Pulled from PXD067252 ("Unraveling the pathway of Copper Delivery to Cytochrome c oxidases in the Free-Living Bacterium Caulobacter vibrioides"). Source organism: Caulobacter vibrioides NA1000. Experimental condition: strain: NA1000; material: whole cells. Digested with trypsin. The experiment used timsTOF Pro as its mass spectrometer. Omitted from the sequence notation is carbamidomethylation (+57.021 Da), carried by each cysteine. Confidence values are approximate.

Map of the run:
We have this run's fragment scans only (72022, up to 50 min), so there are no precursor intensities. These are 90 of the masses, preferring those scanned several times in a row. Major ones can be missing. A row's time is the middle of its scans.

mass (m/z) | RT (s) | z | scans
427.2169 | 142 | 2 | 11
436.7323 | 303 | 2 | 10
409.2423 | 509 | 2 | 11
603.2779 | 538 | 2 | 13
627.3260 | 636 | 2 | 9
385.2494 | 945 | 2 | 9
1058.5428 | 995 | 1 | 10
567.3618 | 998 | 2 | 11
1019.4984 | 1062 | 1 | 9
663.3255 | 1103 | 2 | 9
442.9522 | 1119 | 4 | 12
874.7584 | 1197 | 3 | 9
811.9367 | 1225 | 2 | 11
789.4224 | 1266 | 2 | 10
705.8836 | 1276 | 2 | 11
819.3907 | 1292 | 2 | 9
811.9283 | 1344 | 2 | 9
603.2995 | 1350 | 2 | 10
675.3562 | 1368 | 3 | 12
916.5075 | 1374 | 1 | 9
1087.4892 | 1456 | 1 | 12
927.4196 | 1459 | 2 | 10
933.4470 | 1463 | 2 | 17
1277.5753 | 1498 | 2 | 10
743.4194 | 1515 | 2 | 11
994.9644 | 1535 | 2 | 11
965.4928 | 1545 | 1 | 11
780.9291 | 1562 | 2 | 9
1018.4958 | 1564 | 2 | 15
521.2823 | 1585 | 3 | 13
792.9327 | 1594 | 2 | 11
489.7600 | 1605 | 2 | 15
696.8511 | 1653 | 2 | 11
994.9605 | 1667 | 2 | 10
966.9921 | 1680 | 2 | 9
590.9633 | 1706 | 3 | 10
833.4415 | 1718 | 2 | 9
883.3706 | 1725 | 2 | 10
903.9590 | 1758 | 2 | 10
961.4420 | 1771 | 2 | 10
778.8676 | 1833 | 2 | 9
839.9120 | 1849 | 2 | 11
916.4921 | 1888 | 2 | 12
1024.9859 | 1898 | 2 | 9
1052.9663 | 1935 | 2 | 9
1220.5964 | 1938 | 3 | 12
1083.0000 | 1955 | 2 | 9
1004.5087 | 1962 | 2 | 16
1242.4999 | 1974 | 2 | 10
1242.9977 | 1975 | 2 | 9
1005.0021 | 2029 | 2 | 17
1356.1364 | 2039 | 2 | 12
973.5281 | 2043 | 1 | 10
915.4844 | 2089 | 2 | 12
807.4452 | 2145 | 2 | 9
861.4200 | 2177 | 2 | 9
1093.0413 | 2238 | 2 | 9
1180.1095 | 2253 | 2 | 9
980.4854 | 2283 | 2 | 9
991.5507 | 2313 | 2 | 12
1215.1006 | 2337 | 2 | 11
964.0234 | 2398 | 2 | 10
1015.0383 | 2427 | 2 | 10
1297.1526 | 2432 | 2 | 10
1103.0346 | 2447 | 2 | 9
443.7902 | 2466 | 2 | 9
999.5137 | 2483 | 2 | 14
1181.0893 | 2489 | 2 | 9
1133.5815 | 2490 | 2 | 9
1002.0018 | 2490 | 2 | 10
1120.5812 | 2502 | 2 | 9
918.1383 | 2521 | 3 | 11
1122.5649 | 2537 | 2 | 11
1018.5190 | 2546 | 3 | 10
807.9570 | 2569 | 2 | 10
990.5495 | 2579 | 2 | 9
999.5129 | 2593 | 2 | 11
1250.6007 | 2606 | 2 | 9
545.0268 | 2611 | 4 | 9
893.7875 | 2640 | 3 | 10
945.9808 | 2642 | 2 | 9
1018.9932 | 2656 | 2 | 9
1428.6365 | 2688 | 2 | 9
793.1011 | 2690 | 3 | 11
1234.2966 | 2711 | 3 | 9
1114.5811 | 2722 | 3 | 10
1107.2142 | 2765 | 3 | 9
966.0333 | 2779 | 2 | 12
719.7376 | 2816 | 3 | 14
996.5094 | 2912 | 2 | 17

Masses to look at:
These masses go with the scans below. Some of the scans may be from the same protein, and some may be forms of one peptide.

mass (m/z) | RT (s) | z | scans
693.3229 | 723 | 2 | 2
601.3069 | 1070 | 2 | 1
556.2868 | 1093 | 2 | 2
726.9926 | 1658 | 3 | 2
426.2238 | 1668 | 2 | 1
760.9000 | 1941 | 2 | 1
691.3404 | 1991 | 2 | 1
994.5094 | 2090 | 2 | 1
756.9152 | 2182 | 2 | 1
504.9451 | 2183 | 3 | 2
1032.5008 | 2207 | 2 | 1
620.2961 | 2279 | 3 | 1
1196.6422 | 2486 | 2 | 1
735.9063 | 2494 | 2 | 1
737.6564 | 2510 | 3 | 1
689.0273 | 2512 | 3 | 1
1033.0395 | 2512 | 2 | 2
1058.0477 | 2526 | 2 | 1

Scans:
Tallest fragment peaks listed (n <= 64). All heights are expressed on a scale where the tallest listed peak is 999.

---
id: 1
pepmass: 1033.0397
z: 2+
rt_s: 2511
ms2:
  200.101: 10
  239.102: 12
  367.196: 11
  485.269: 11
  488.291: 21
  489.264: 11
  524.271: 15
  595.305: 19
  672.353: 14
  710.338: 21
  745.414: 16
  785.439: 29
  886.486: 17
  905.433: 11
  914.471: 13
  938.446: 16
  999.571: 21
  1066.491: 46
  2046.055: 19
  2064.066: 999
What each peak is: y9 at 1066.49, b7 at 785.44, b9 at 999.57, y6 at 710.34, y5 at 595.31, b8 at 886.49, y8 at 938.45, b6 at 672.35, y3 at 367.20
Top candidate: VKDLSEITIQDIDDLYGK (0.90)

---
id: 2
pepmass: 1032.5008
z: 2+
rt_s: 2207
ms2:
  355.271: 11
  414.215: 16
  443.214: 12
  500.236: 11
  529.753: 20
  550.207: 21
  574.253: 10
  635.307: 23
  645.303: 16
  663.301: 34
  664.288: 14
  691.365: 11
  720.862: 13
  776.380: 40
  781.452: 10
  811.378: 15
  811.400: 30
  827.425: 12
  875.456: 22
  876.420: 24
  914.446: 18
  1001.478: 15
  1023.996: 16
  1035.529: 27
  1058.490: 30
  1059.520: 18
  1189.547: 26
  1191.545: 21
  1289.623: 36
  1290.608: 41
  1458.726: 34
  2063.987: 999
What each peak is: precursor at 2063.99, b7 at 776.38, y14 at 1458.73, b6 at 663.30, y15 2+ at 811.40, y10 at 1058.49, y11 at 1189.55, a6 at 635.31, b8 at 875.46, y10 2+ at 529.75, y8 at 914.45, precursor-NH3 2+ at 1024.00, y9 at 1001.48, y14-H2O 2+ at 720.86, b4 at 443.21, y7 at 827.43
Top candidate: LAEEYGIVMGSSHAEAMLR (0.99)

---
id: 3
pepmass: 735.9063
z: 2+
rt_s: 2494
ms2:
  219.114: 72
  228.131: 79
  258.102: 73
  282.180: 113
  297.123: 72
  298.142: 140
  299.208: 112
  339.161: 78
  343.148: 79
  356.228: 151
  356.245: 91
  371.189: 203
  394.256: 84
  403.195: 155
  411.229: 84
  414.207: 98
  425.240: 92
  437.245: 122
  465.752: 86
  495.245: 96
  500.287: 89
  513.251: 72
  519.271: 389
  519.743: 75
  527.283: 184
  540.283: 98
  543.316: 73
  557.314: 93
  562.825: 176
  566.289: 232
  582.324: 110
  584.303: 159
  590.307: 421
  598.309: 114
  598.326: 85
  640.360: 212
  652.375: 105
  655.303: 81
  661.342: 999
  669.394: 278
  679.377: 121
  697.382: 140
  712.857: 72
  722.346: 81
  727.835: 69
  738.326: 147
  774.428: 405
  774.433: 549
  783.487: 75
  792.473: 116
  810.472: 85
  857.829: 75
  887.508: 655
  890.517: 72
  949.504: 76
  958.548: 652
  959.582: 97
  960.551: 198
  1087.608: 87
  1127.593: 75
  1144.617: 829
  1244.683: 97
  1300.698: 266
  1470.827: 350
What each peak is: y6 at 661.34, y11 at 1144.62, y8 at 887.51, y9 at 958.55, y5 at 590.31, y7 at 774.43, y4 at 519.27, a8 at 669.39, y13 at 1300.70, b7-H2O at 566.29, int(GEAL) at 371.19, b7 at 584.30, b8 at 697.38, b8-H2O at 679.38, b9-H2O at 792.47, y10 at 1087.61, b9 at 810.47, b3 at 228.13, y11-NH3 at 1127.59
Top candidate: GLGVGEALIAACIAR (0.99)

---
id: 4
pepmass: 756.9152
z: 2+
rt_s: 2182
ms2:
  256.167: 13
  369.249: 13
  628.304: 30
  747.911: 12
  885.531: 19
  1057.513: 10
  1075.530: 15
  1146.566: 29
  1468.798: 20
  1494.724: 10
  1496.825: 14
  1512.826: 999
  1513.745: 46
What each peak is: precursor at 1512.83, b6 at 628.30, y7 at 885.53, precursor-H2O 2+ at 747.91
Top candidate: TTRPGDLGWIIQR (0.60) or none of these (0.40)
Probable co-eluting peptide: VGVIAGDLQDAESLK/2 at m/z 757.90, with b3 at 256.17, b4 at 369.25, y10 at 1075.53, y11 at 1146.57

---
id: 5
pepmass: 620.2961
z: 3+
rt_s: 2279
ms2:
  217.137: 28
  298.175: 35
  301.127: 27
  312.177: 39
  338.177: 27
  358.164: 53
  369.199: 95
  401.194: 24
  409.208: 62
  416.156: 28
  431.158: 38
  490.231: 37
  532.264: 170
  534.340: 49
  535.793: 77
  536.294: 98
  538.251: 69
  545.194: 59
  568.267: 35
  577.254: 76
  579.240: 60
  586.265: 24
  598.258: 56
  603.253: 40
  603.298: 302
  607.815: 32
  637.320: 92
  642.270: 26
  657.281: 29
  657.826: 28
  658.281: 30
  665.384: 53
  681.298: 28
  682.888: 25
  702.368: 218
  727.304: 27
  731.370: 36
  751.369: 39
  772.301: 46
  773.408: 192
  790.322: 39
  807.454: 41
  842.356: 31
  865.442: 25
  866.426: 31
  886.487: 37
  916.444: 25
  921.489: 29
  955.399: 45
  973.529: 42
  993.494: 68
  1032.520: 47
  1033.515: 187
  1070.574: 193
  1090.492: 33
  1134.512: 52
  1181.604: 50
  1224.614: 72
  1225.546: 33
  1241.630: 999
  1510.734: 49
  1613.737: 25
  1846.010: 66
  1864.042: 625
What each peak is: y5 at 603.30, y6 at 702.37, y10 at 1070.57, y7 at 773.41, y4 at 532.26, y10 2+ M+1 at 536.29, y3 at 369.20, y10 2+ at 535.79, y11-H2O at 1181.60, b6-NH3 at 772.30, b8-H2O at 955.40, y9 at 973.53, y2 at 312.18, int(WDE) at 431.16, y8 at 886.49, int(PSI) at 298.18, a2 at 217.14, int(NWD) at 416.16, y12 2+ at 657.83, b5-H2O at 642.27, y5-NH3 at 586.27
Top candidate: MLNWDEPSIAVAYGHR (0.90)

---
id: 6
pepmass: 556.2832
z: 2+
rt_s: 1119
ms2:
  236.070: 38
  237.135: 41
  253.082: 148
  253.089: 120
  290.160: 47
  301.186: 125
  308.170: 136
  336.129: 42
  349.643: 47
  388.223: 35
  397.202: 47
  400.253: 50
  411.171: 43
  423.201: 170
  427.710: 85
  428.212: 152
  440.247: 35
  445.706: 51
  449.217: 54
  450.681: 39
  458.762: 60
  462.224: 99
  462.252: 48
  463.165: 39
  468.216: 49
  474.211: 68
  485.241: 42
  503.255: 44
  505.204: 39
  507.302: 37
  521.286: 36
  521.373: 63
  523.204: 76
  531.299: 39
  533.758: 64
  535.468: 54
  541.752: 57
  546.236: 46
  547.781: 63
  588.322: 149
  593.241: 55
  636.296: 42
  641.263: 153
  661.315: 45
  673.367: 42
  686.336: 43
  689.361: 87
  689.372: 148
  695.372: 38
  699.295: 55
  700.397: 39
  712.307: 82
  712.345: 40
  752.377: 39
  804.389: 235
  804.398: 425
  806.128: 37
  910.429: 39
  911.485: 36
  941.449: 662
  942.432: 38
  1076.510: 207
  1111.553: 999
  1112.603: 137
What each peak is: precursor at 1111.55, y9 at 941.45, y8 at 804.39, b4 at 423.20, y6 at 588.32, b3 at 308.17, y3 at 301.19, y9-H2O 2+ at 462.22, y7 at 689.36, b7 at 712.31, y4 at 400.25, b3-H2O at 290.16, y5 at 531.30
Top candidate: GIHDTGMVGPK (0.99)

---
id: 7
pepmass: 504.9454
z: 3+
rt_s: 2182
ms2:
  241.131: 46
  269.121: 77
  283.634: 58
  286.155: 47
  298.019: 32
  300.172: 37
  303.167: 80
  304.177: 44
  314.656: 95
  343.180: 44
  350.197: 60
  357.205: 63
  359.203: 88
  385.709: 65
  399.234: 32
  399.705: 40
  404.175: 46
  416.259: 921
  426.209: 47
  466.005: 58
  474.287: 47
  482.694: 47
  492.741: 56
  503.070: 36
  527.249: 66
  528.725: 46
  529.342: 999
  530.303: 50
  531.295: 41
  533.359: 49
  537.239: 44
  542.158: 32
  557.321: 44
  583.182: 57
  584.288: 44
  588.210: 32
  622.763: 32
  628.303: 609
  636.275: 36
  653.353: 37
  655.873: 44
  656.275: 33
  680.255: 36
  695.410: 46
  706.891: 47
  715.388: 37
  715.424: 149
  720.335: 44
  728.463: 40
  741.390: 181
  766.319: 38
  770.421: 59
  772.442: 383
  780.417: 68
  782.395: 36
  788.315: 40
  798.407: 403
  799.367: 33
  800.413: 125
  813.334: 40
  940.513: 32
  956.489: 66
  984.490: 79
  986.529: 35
What each peak is: y4 at 529.34, y3 at 416.26, b6 at 628.30, b8 at 798.41, y6 at 772.44, b7 at 741.39, y5 at 715.42, b6 2+ at 314.66, b3 at 359.20, b9 at 984.49, a9 at 956.49, b9 2+ at 492.74, y2-NH3 at 286.16, int(RPGD) at 426.21, y11 2+ at 655.87, b8 2+ at 399.71, int(WI) at 300.17, y3-NH3 at 399.23
Top candidate: TTRPGDLGWIIQR (0.99)

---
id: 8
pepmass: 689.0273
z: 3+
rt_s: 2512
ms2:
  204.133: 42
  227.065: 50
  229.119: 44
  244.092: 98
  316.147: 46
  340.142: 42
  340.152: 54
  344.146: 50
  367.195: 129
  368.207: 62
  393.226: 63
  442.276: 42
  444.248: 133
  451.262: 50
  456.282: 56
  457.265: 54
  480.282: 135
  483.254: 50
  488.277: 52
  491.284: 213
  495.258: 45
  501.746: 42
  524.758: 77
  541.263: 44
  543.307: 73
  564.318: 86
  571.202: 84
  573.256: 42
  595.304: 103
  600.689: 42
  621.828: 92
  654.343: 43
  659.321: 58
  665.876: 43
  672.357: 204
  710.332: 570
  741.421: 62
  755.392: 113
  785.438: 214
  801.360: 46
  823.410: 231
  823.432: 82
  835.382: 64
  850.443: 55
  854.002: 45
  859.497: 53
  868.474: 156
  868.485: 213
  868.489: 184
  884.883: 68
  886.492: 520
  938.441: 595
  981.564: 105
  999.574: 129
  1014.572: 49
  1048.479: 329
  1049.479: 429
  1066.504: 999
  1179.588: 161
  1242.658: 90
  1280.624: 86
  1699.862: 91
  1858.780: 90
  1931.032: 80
The same neutral mass as scan 1, at another charge and at about the same time. Shared peaks include that scan's b7, b8, b9, y3, y5, y6, y8 and y9.
What each peak is: y9 at 1066.50, y8 at 938.44, y6 at 710.33, b8 at 886.49, y9-NH3 at 1049.48, y9-H2O at 1048.48, y7 at 823.41, b7 at 785.44, b9-H2O 2+ at 491.28, b6 at 672.36, y10 at 1179.59, b8-H2O at 868.47, y4 at 480.28, y3 at 367.20, b9 at 999.57, b9-H2O at 981.56, y5 at 595.30, int(QD) at 244.09, b11 2+ at 621.83, b11 at 1242.66, b10 2+ at 564.32, y11 at 1280.62, y9-H2O 2+ at 524.76, b5 at 543.31, b7 2+ at 393.23, b4 at 456.28, int(EITI) at 457.27, int(DID) at 344.15, int(DLS) at 316.15, int(DL) at 229.12, b6-H2O at 654.34, y2 at 204.13
Top candidate: VKDLSEITIQDIDDLYGK (0.99)

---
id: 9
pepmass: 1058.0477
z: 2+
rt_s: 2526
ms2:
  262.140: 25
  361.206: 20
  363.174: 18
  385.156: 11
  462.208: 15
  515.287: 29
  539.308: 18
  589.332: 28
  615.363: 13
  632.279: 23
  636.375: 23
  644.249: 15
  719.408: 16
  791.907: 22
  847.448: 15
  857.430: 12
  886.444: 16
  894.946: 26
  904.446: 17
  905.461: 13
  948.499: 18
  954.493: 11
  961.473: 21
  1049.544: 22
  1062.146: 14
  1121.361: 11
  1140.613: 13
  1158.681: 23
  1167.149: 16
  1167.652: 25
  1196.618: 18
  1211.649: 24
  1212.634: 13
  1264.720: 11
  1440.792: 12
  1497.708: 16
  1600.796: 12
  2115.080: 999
What each peak is: precursor at 2115.08, y5 at 515.29, y2 at 262.14, y12 at 1211.65, precursor-NH3 2+ at 1049.54, b15-H2O 2+ at 791.91, y3 at 361.21, b8 at 904.45, b8-H2O at 886.44, y14 2+ at 719.41, y11 at 1140.61, b15 at 1600.80, y9 at 954.49
Top candidate: GAWESFIIASVDRPAPGVDK (0.90)

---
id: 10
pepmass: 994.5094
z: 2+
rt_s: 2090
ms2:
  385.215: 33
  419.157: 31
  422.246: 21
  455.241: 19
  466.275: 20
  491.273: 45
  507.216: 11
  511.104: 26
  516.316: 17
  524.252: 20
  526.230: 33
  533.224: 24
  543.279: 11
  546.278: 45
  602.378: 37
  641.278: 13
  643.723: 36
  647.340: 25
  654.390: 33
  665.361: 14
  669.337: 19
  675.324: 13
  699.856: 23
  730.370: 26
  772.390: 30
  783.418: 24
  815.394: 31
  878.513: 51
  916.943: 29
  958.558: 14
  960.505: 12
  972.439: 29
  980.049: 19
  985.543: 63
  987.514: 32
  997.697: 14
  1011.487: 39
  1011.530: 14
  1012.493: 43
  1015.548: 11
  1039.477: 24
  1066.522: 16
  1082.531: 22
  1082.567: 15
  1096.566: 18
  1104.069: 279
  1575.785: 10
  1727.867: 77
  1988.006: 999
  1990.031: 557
What each peak is: precursor at 1988.01, y16 at 1727.87, b4 at 491.27, y9 M+1 at 1012.49, y9 at 1011.49, y10 at 1082.53, y5 at 675.32, b15 at 1575.79
Top candidate: FLVMTADKAPAAPDFTHR (0.90)

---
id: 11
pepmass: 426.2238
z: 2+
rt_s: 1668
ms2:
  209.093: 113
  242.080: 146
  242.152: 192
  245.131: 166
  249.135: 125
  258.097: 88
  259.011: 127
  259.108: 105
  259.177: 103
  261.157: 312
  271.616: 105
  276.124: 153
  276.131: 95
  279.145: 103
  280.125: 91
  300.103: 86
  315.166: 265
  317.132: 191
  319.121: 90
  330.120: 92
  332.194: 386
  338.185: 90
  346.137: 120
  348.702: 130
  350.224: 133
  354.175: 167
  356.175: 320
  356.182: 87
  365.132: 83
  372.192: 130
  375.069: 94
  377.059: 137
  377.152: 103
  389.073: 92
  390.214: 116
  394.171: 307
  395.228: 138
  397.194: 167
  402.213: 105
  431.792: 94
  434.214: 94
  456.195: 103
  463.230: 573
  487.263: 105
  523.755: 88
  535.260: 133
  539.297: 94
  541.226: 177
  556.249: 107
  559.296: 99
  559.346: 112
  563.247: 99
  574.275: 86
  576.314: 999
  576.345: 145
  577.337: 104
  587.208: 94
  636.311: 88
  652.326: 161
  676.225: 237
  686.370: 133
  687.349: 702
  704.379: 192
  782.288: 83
What each peak is: y5 at 576.31, y6-NH3 at 687.35, y4 at 463.23, y3 at 332.19, y2 at 261.16, y3-NH3 at 315.17, y6 at 704.38, b3-NH3 at 372.19, b2-NH3 at 259.11, y5-NH3 at 559.30, b2 at 276.13, b5-NH3 at 574.28
Top candidate: FQLMANK (0.99)

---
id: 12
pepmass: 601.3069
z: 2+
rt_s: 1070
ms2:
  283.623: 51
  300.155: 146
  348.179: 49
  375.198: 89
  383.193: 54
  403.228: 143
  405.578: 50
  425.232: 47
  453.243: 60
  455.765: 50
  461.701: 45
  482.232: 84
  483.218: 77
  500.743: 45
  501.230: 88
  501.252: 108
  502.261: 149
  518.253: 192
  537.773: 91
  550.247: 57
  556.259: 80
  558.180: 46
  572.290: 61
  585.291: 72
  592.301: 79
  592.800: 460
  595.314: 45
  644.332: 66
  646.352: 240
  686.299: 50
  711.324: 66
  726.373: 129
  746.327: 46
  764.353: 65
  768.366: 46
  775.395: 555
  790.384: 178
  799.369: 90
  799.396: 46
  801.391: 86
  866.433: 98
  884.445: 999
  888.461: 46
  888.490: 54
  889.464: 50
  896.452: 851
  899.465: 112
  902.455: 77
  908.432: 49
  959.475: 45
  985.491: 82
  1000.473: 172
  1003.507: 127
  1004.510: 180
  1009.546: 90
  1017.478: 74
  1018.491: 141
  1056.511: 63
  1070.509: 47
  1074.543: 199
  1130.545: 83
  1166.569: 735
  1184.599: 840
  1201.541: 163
What each peak is: y7-H2O at 884.45, precursor-NH3 2+ at 592.80, y4 at 646.35, y8-NH3 at 1000.47, b3 at 300.16, b5-NH3 at 482.23, precursor-H2O 2+ at 592.30, y7 at 902.46, y8 at 1017.48, y9-H2O at 1070.51, y8-NH3 2+ at 500.74
Top candidate: LADQAGWRER (0.90)

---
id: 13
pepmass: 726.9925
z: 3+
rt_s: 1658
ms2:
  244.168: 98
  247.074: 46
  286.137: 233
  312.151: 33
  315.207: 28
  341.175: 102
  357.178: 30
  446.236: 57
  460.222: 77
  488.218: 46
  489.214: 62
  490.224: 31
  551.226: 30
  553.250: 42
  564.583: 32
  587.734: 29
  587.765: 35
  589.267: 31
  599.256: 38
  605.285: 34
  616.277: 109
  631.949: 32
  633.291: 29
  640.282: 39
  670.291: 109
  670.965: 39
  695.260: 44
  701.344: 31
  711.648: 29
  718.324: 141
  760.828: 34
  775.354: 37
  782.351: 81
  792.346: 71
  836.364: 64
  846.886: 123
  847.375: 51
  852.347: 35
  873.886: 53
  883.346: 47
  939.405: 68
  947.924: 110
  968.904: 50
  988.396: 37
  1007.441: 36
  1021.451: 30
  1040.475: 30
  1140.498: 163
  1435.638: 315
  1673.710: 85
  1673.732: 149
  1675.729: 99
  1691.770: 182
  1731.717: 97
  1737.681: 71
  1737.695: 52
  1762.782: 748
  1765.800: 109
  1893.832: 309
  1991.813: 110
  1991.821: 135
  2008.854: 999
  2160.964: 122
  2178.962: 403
What each peak is: y17 at 2008.85, y15 at 1762.78, precursor at 2178.96, y12 at 1435.64, y16 at 1893.83, b3 at 286.14, y14 at 1691.77, y9 at 1140.50, y14-H2O at 1673.73, y12 2+ at 718.32, y17-NH3 at 1991.82, y17 3+ at 670.29, b6 at 616.28, y2 at 244.17, y13 2+ at 782.35, a5 at 460.22, y6 at 792.35, y4 at 446.24, int(DM) at 247.07, b5 at 488.22, b6-NH3 at 599.26, y16 3+ at 631.95, b10-H2O at 1021.45, y3 at 315.21
Top candidate: GIDMAQQGTHPNHWCMAPK (0.99)

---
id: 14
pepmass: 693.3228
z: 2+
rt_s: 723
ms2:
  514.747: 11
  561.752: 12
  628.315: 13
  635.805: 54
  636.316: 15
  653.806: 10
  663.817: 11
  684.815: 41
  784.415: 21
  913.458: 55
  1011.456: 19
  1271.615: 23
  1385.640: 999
What each peak is: precursor at 1385.64, y7 at 913.46, y10 2+ at 635.81, precursor-NH3 2+ at 684.82, y6 at 784.42, y8-NH3 at 1011.46, y5 at 628.32, y8 2+ at 514.75
Top candidate: DIEDERHNTTR (0.99)

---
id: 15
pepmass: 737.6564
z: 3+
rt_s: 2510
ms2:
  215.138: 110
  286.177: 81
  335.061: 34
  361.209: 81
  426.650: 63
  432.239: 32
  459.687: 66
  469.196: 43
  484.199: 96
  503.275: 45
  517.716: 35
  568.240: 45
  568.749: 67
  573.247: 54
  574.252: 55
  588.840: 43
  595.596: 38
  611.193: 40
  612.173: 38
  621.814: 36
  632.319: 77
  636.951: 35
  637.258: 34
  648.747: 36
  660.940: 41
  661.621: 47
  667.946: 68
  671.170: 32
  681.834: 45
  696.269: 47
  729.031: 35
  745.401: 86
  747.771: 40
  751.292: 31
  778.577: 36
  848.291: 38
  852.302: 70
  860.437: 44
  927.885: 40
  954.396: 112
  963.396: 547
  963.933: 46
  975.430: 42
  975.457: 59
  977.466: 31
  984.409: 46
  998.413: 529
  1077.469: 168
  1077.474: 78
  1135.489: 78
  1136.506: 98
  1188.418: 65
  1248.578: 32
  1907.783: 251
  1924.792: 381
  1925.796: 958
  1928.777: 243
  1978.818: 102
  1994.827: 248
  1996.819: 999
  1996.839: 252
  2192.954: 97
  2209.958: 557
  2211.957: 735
What each peak is: y16 at 1925.80, y16 2+ at 963.40, y16-H2O at 1907.78, y18 2+ at 1077.47, y16-H2O 2+ at 954.40, b11-NH3 at 1135.49, b17 2+ at 984.41, b11-NH3 2+ at 568.24
Top candidate: GIDM(ox)AQQGTHPNHWCM(ox)APK (0.60) or none of these (0.40)

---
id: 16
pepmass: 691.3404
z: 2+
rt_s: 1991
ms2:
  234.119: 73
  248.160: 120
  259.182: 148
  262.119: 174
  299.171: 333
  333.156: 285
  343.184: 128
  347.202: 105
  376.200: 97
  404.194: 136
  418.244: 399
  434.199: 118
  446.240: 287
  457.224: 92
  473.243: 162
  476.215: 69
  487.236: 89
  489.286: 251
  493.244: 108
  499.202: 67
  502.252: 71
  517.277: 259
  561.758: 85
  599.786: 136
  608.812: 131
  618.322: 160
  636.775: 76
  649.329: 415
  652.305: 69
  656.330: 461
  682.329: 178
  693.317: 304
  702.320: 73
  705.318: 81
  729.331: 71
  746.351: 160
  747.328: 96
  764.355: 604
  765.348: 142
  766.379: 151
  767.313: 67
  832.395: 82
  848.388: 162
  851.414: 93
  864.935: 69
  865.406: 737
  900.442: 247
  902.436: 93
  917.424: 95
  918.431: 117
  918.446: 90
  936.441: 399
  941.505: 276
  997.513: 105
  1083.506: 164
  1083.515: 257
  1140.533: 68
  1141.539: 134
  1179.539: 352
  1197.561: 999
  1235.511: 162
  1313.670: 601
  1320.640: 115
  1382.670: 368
What each peak is: y12 at 1197.56, y8 at 865.41, y7 at 764.36, y6 at 649.33, y9 at 936.44, a5 at 418.24, y12-H2O at 1179.54, b4 at 299.17, b5 at 446.24, int(GGFA) at 333.16, b6 at 517.28, y10 at 1083.52, precursor-H2O 2+ at 682.33, int(GGF) at 262.12, y8-NH3 at 848.39, y7-H2O at 746.35, b7 at 618.32, y2 at 248.16, y9-H2O at 918.43, y4 at 493.24, y7-NH3 at 747.33, y11-H2O 2+ at 561.76, y4-NH3 at 476.22, y11 at 1140.53
Top candidate: ALGGFATN(deam)GVNMTK (0.99)

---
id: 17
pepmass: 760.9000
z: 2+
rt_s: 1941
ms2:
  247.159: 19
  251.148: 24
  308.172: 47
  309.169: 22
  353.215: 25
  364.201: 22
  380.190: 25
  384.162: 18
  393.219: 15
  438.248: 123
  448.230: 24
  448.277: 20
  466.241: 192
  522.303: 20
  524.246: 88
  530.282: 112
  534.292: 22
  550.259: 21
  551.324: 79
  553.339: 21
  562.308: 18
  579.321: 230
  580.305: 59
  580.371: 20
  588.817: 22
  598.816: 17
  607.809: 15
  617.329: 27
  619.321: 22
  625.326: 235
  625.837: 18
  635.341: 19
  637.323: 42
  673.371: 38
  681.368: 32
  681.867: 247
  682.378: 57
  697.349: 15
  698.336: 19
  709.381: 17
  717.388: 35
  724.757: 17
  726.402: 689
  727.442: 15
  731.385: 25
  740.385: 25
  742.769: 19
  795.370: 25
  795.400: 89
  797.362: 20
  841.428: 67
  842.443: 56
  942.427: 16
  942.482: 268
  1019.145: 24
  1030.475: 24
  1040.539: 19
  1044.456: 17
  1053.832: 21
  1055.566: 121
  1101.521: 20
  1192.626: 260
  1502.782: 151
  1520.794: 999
What each peak is: precursor at 1520.79, y6 at 726.40, y8 at 942.48, y10 at 1192.63, y12 2+ at 681.87, y11 2+ at 625.33, b6 at 579.32, b5 at 466.24, a5 at 438.25, y9 at 1055.57, y4 at 530.28, b8 at 795.40, y7 at 841.43, int(IGH) at 308.17, y13 2+ at 717.39, int(HL) at 251.15, b5-H2O at 448.23, y6-NH3 at 709.38, y3 at 393.22
Top candidate: SAIGHLTDPVHFAR (0.99)

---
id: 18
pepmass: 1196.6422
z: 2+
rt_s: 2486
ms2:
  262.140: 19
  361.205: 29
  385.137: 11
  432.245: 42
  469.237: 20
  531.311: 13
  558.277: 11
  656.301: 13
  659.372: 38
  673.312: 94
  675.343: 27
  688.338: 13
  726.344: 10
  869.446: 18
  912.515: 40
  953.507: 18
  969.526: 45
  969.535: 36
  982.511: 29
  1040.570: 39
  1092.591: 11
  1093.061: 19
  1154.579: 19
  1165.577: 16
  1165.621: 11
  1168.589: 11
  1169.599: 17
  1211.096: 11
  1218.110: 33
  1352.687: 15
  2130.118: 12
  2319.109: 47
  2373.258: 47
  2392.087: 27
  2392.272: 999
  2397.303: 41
What each peak is: precursor at 2392.27, b7 at 673.31, y4 at 432.25, y9 at 912.52, y11 at 1040.57, y6 at 659.37, y10 at 969.54, b10 at 982.51, y3 at 361.21, b5-H2O at 469.24, y2 at 262.14, y20 2+ at 953.51, b9 at 869.45, b14 at 1352.69, y5 at 531.31, b7-NH3 at 656.30, b12 at 1168.59, b6 at 558.28
Top candidate: ASLSQADPVLGEALAGPGVQVAVDK (0.99)

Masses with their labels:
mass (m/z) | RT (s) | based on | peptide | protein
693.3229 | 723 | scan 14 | DIEDERHNTTR | prephenate dehydratase (A0A0H3CAK0)
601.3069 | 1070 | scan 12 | LADQAGWRER | moaD
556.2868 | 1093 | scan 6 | GIHDTGMVGPK | Family 67 glycosyl hydrolase protein (A0A0H3C783)
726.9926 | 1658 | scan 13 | GIDMAQQGTHPNHWCMAPK | Cytosine-specific methyltransferase (A0A0H3C5I3)
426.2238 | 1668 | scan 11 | FQLMANK | prephenate dehydratase (A0A0H3CAK0)
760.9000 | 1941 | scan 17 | SAIGHLTDPVHFAR | Cytosine-specific methyltransferase (A0A0H3C5I3)
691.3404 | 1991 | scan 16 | ALGGFATN(deam)GVNMTK | prephenate dehydratase (A0A0H3CAK0)
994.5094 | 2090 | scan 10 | FLVMTADKAPAAPDFTHR | prephenate dehydratase (A0A0H3CAK0)
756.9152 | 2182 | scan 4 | TTRPGDLGWIIQR (uncertain) | N-acetylglutamate synthase domain protein (A0A0H3C2Z8), if the peptide is right
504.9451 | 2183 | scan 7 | TTRPGDLGWIIQR | N-acetylglutamate synthase domain protein (A0A0H3C2Z8)
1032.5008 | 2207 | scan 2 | LAEEYGIVMGSSHAEAMLR | Family 67 glycosyl hydrolase protein (A0A0H3C783)
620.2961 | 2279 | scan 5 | MLNWDEPSIAVAYGHR | Cytosine-specific methyltransferase (A0A0H3C5I3)
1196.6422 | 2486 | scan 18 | ASLSQADPVLGEALAGPGVQVAVDK | moaD
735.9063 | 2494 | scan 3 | GLGVGEALIAACIAR | N-acetylglutamate synthase domain protein (A0A0H3C2Z8)
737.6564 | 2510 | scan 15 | GIDM(ox)AQQGTHPNHWCM(ox)APK (uncertain) | Cytosine-specific methyltransferase (A0A0H3C5I3), if the peptide is right
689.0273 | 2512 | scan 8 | VKDLSEITIQDIDDLYGK | Cytosine-specific methyltransferase (A0A0H3C5I3)
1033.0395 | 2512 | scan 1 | VKDLSEITIQDIDDLYGK | Cytosine-specific methyltransferase (A0A0H3C5I3)
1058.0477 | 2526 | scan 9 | GAWESFIIASVDRPAPGVDK | Family 67 glycosyl hydrolase protein (A0A0H3C783)

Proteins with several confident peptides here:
- Scans 1, 5, 8, 13 and 17: 4 peptides of Cytosine-specific methyltransferase (CCNA_01085, A0A0H3C5I3). These scans cover residues 50-67, 199-231 and 252-267 of its 335 residues. Scan 15 may belong here too.
- Scans 2, 6 and 9: 3 peptides of Family 67 glycosyl hydrolase protein (CCNA_00578, A0A0H3C783). These scans cover residues 130-149, 274-292 and 338-348 of its 845 residues.
- Scans 3 and 7: 2 peptides of N-acetylglutamate synthase domain protein (CCNA_00191, A0A0H3C2Z8). These scans cover residues 6-18 and 91-105 of its 158 residues. Scan 4 may belong here too.
- Scans 10, 11, 14 and 16: 4 peptides of prephenate dehydratase (CCNA_03028, A0A0H3CAK0). These scans cover residues 87-93, 165-193 and 212-225 of its 283 residues.
- Scans 12 and 18: 2 peptides of Molybdopterin converting factor, small subunit (moaD, A0A0H3C533). These scans cover residues 10-19 and 31-55 of its 79 residues.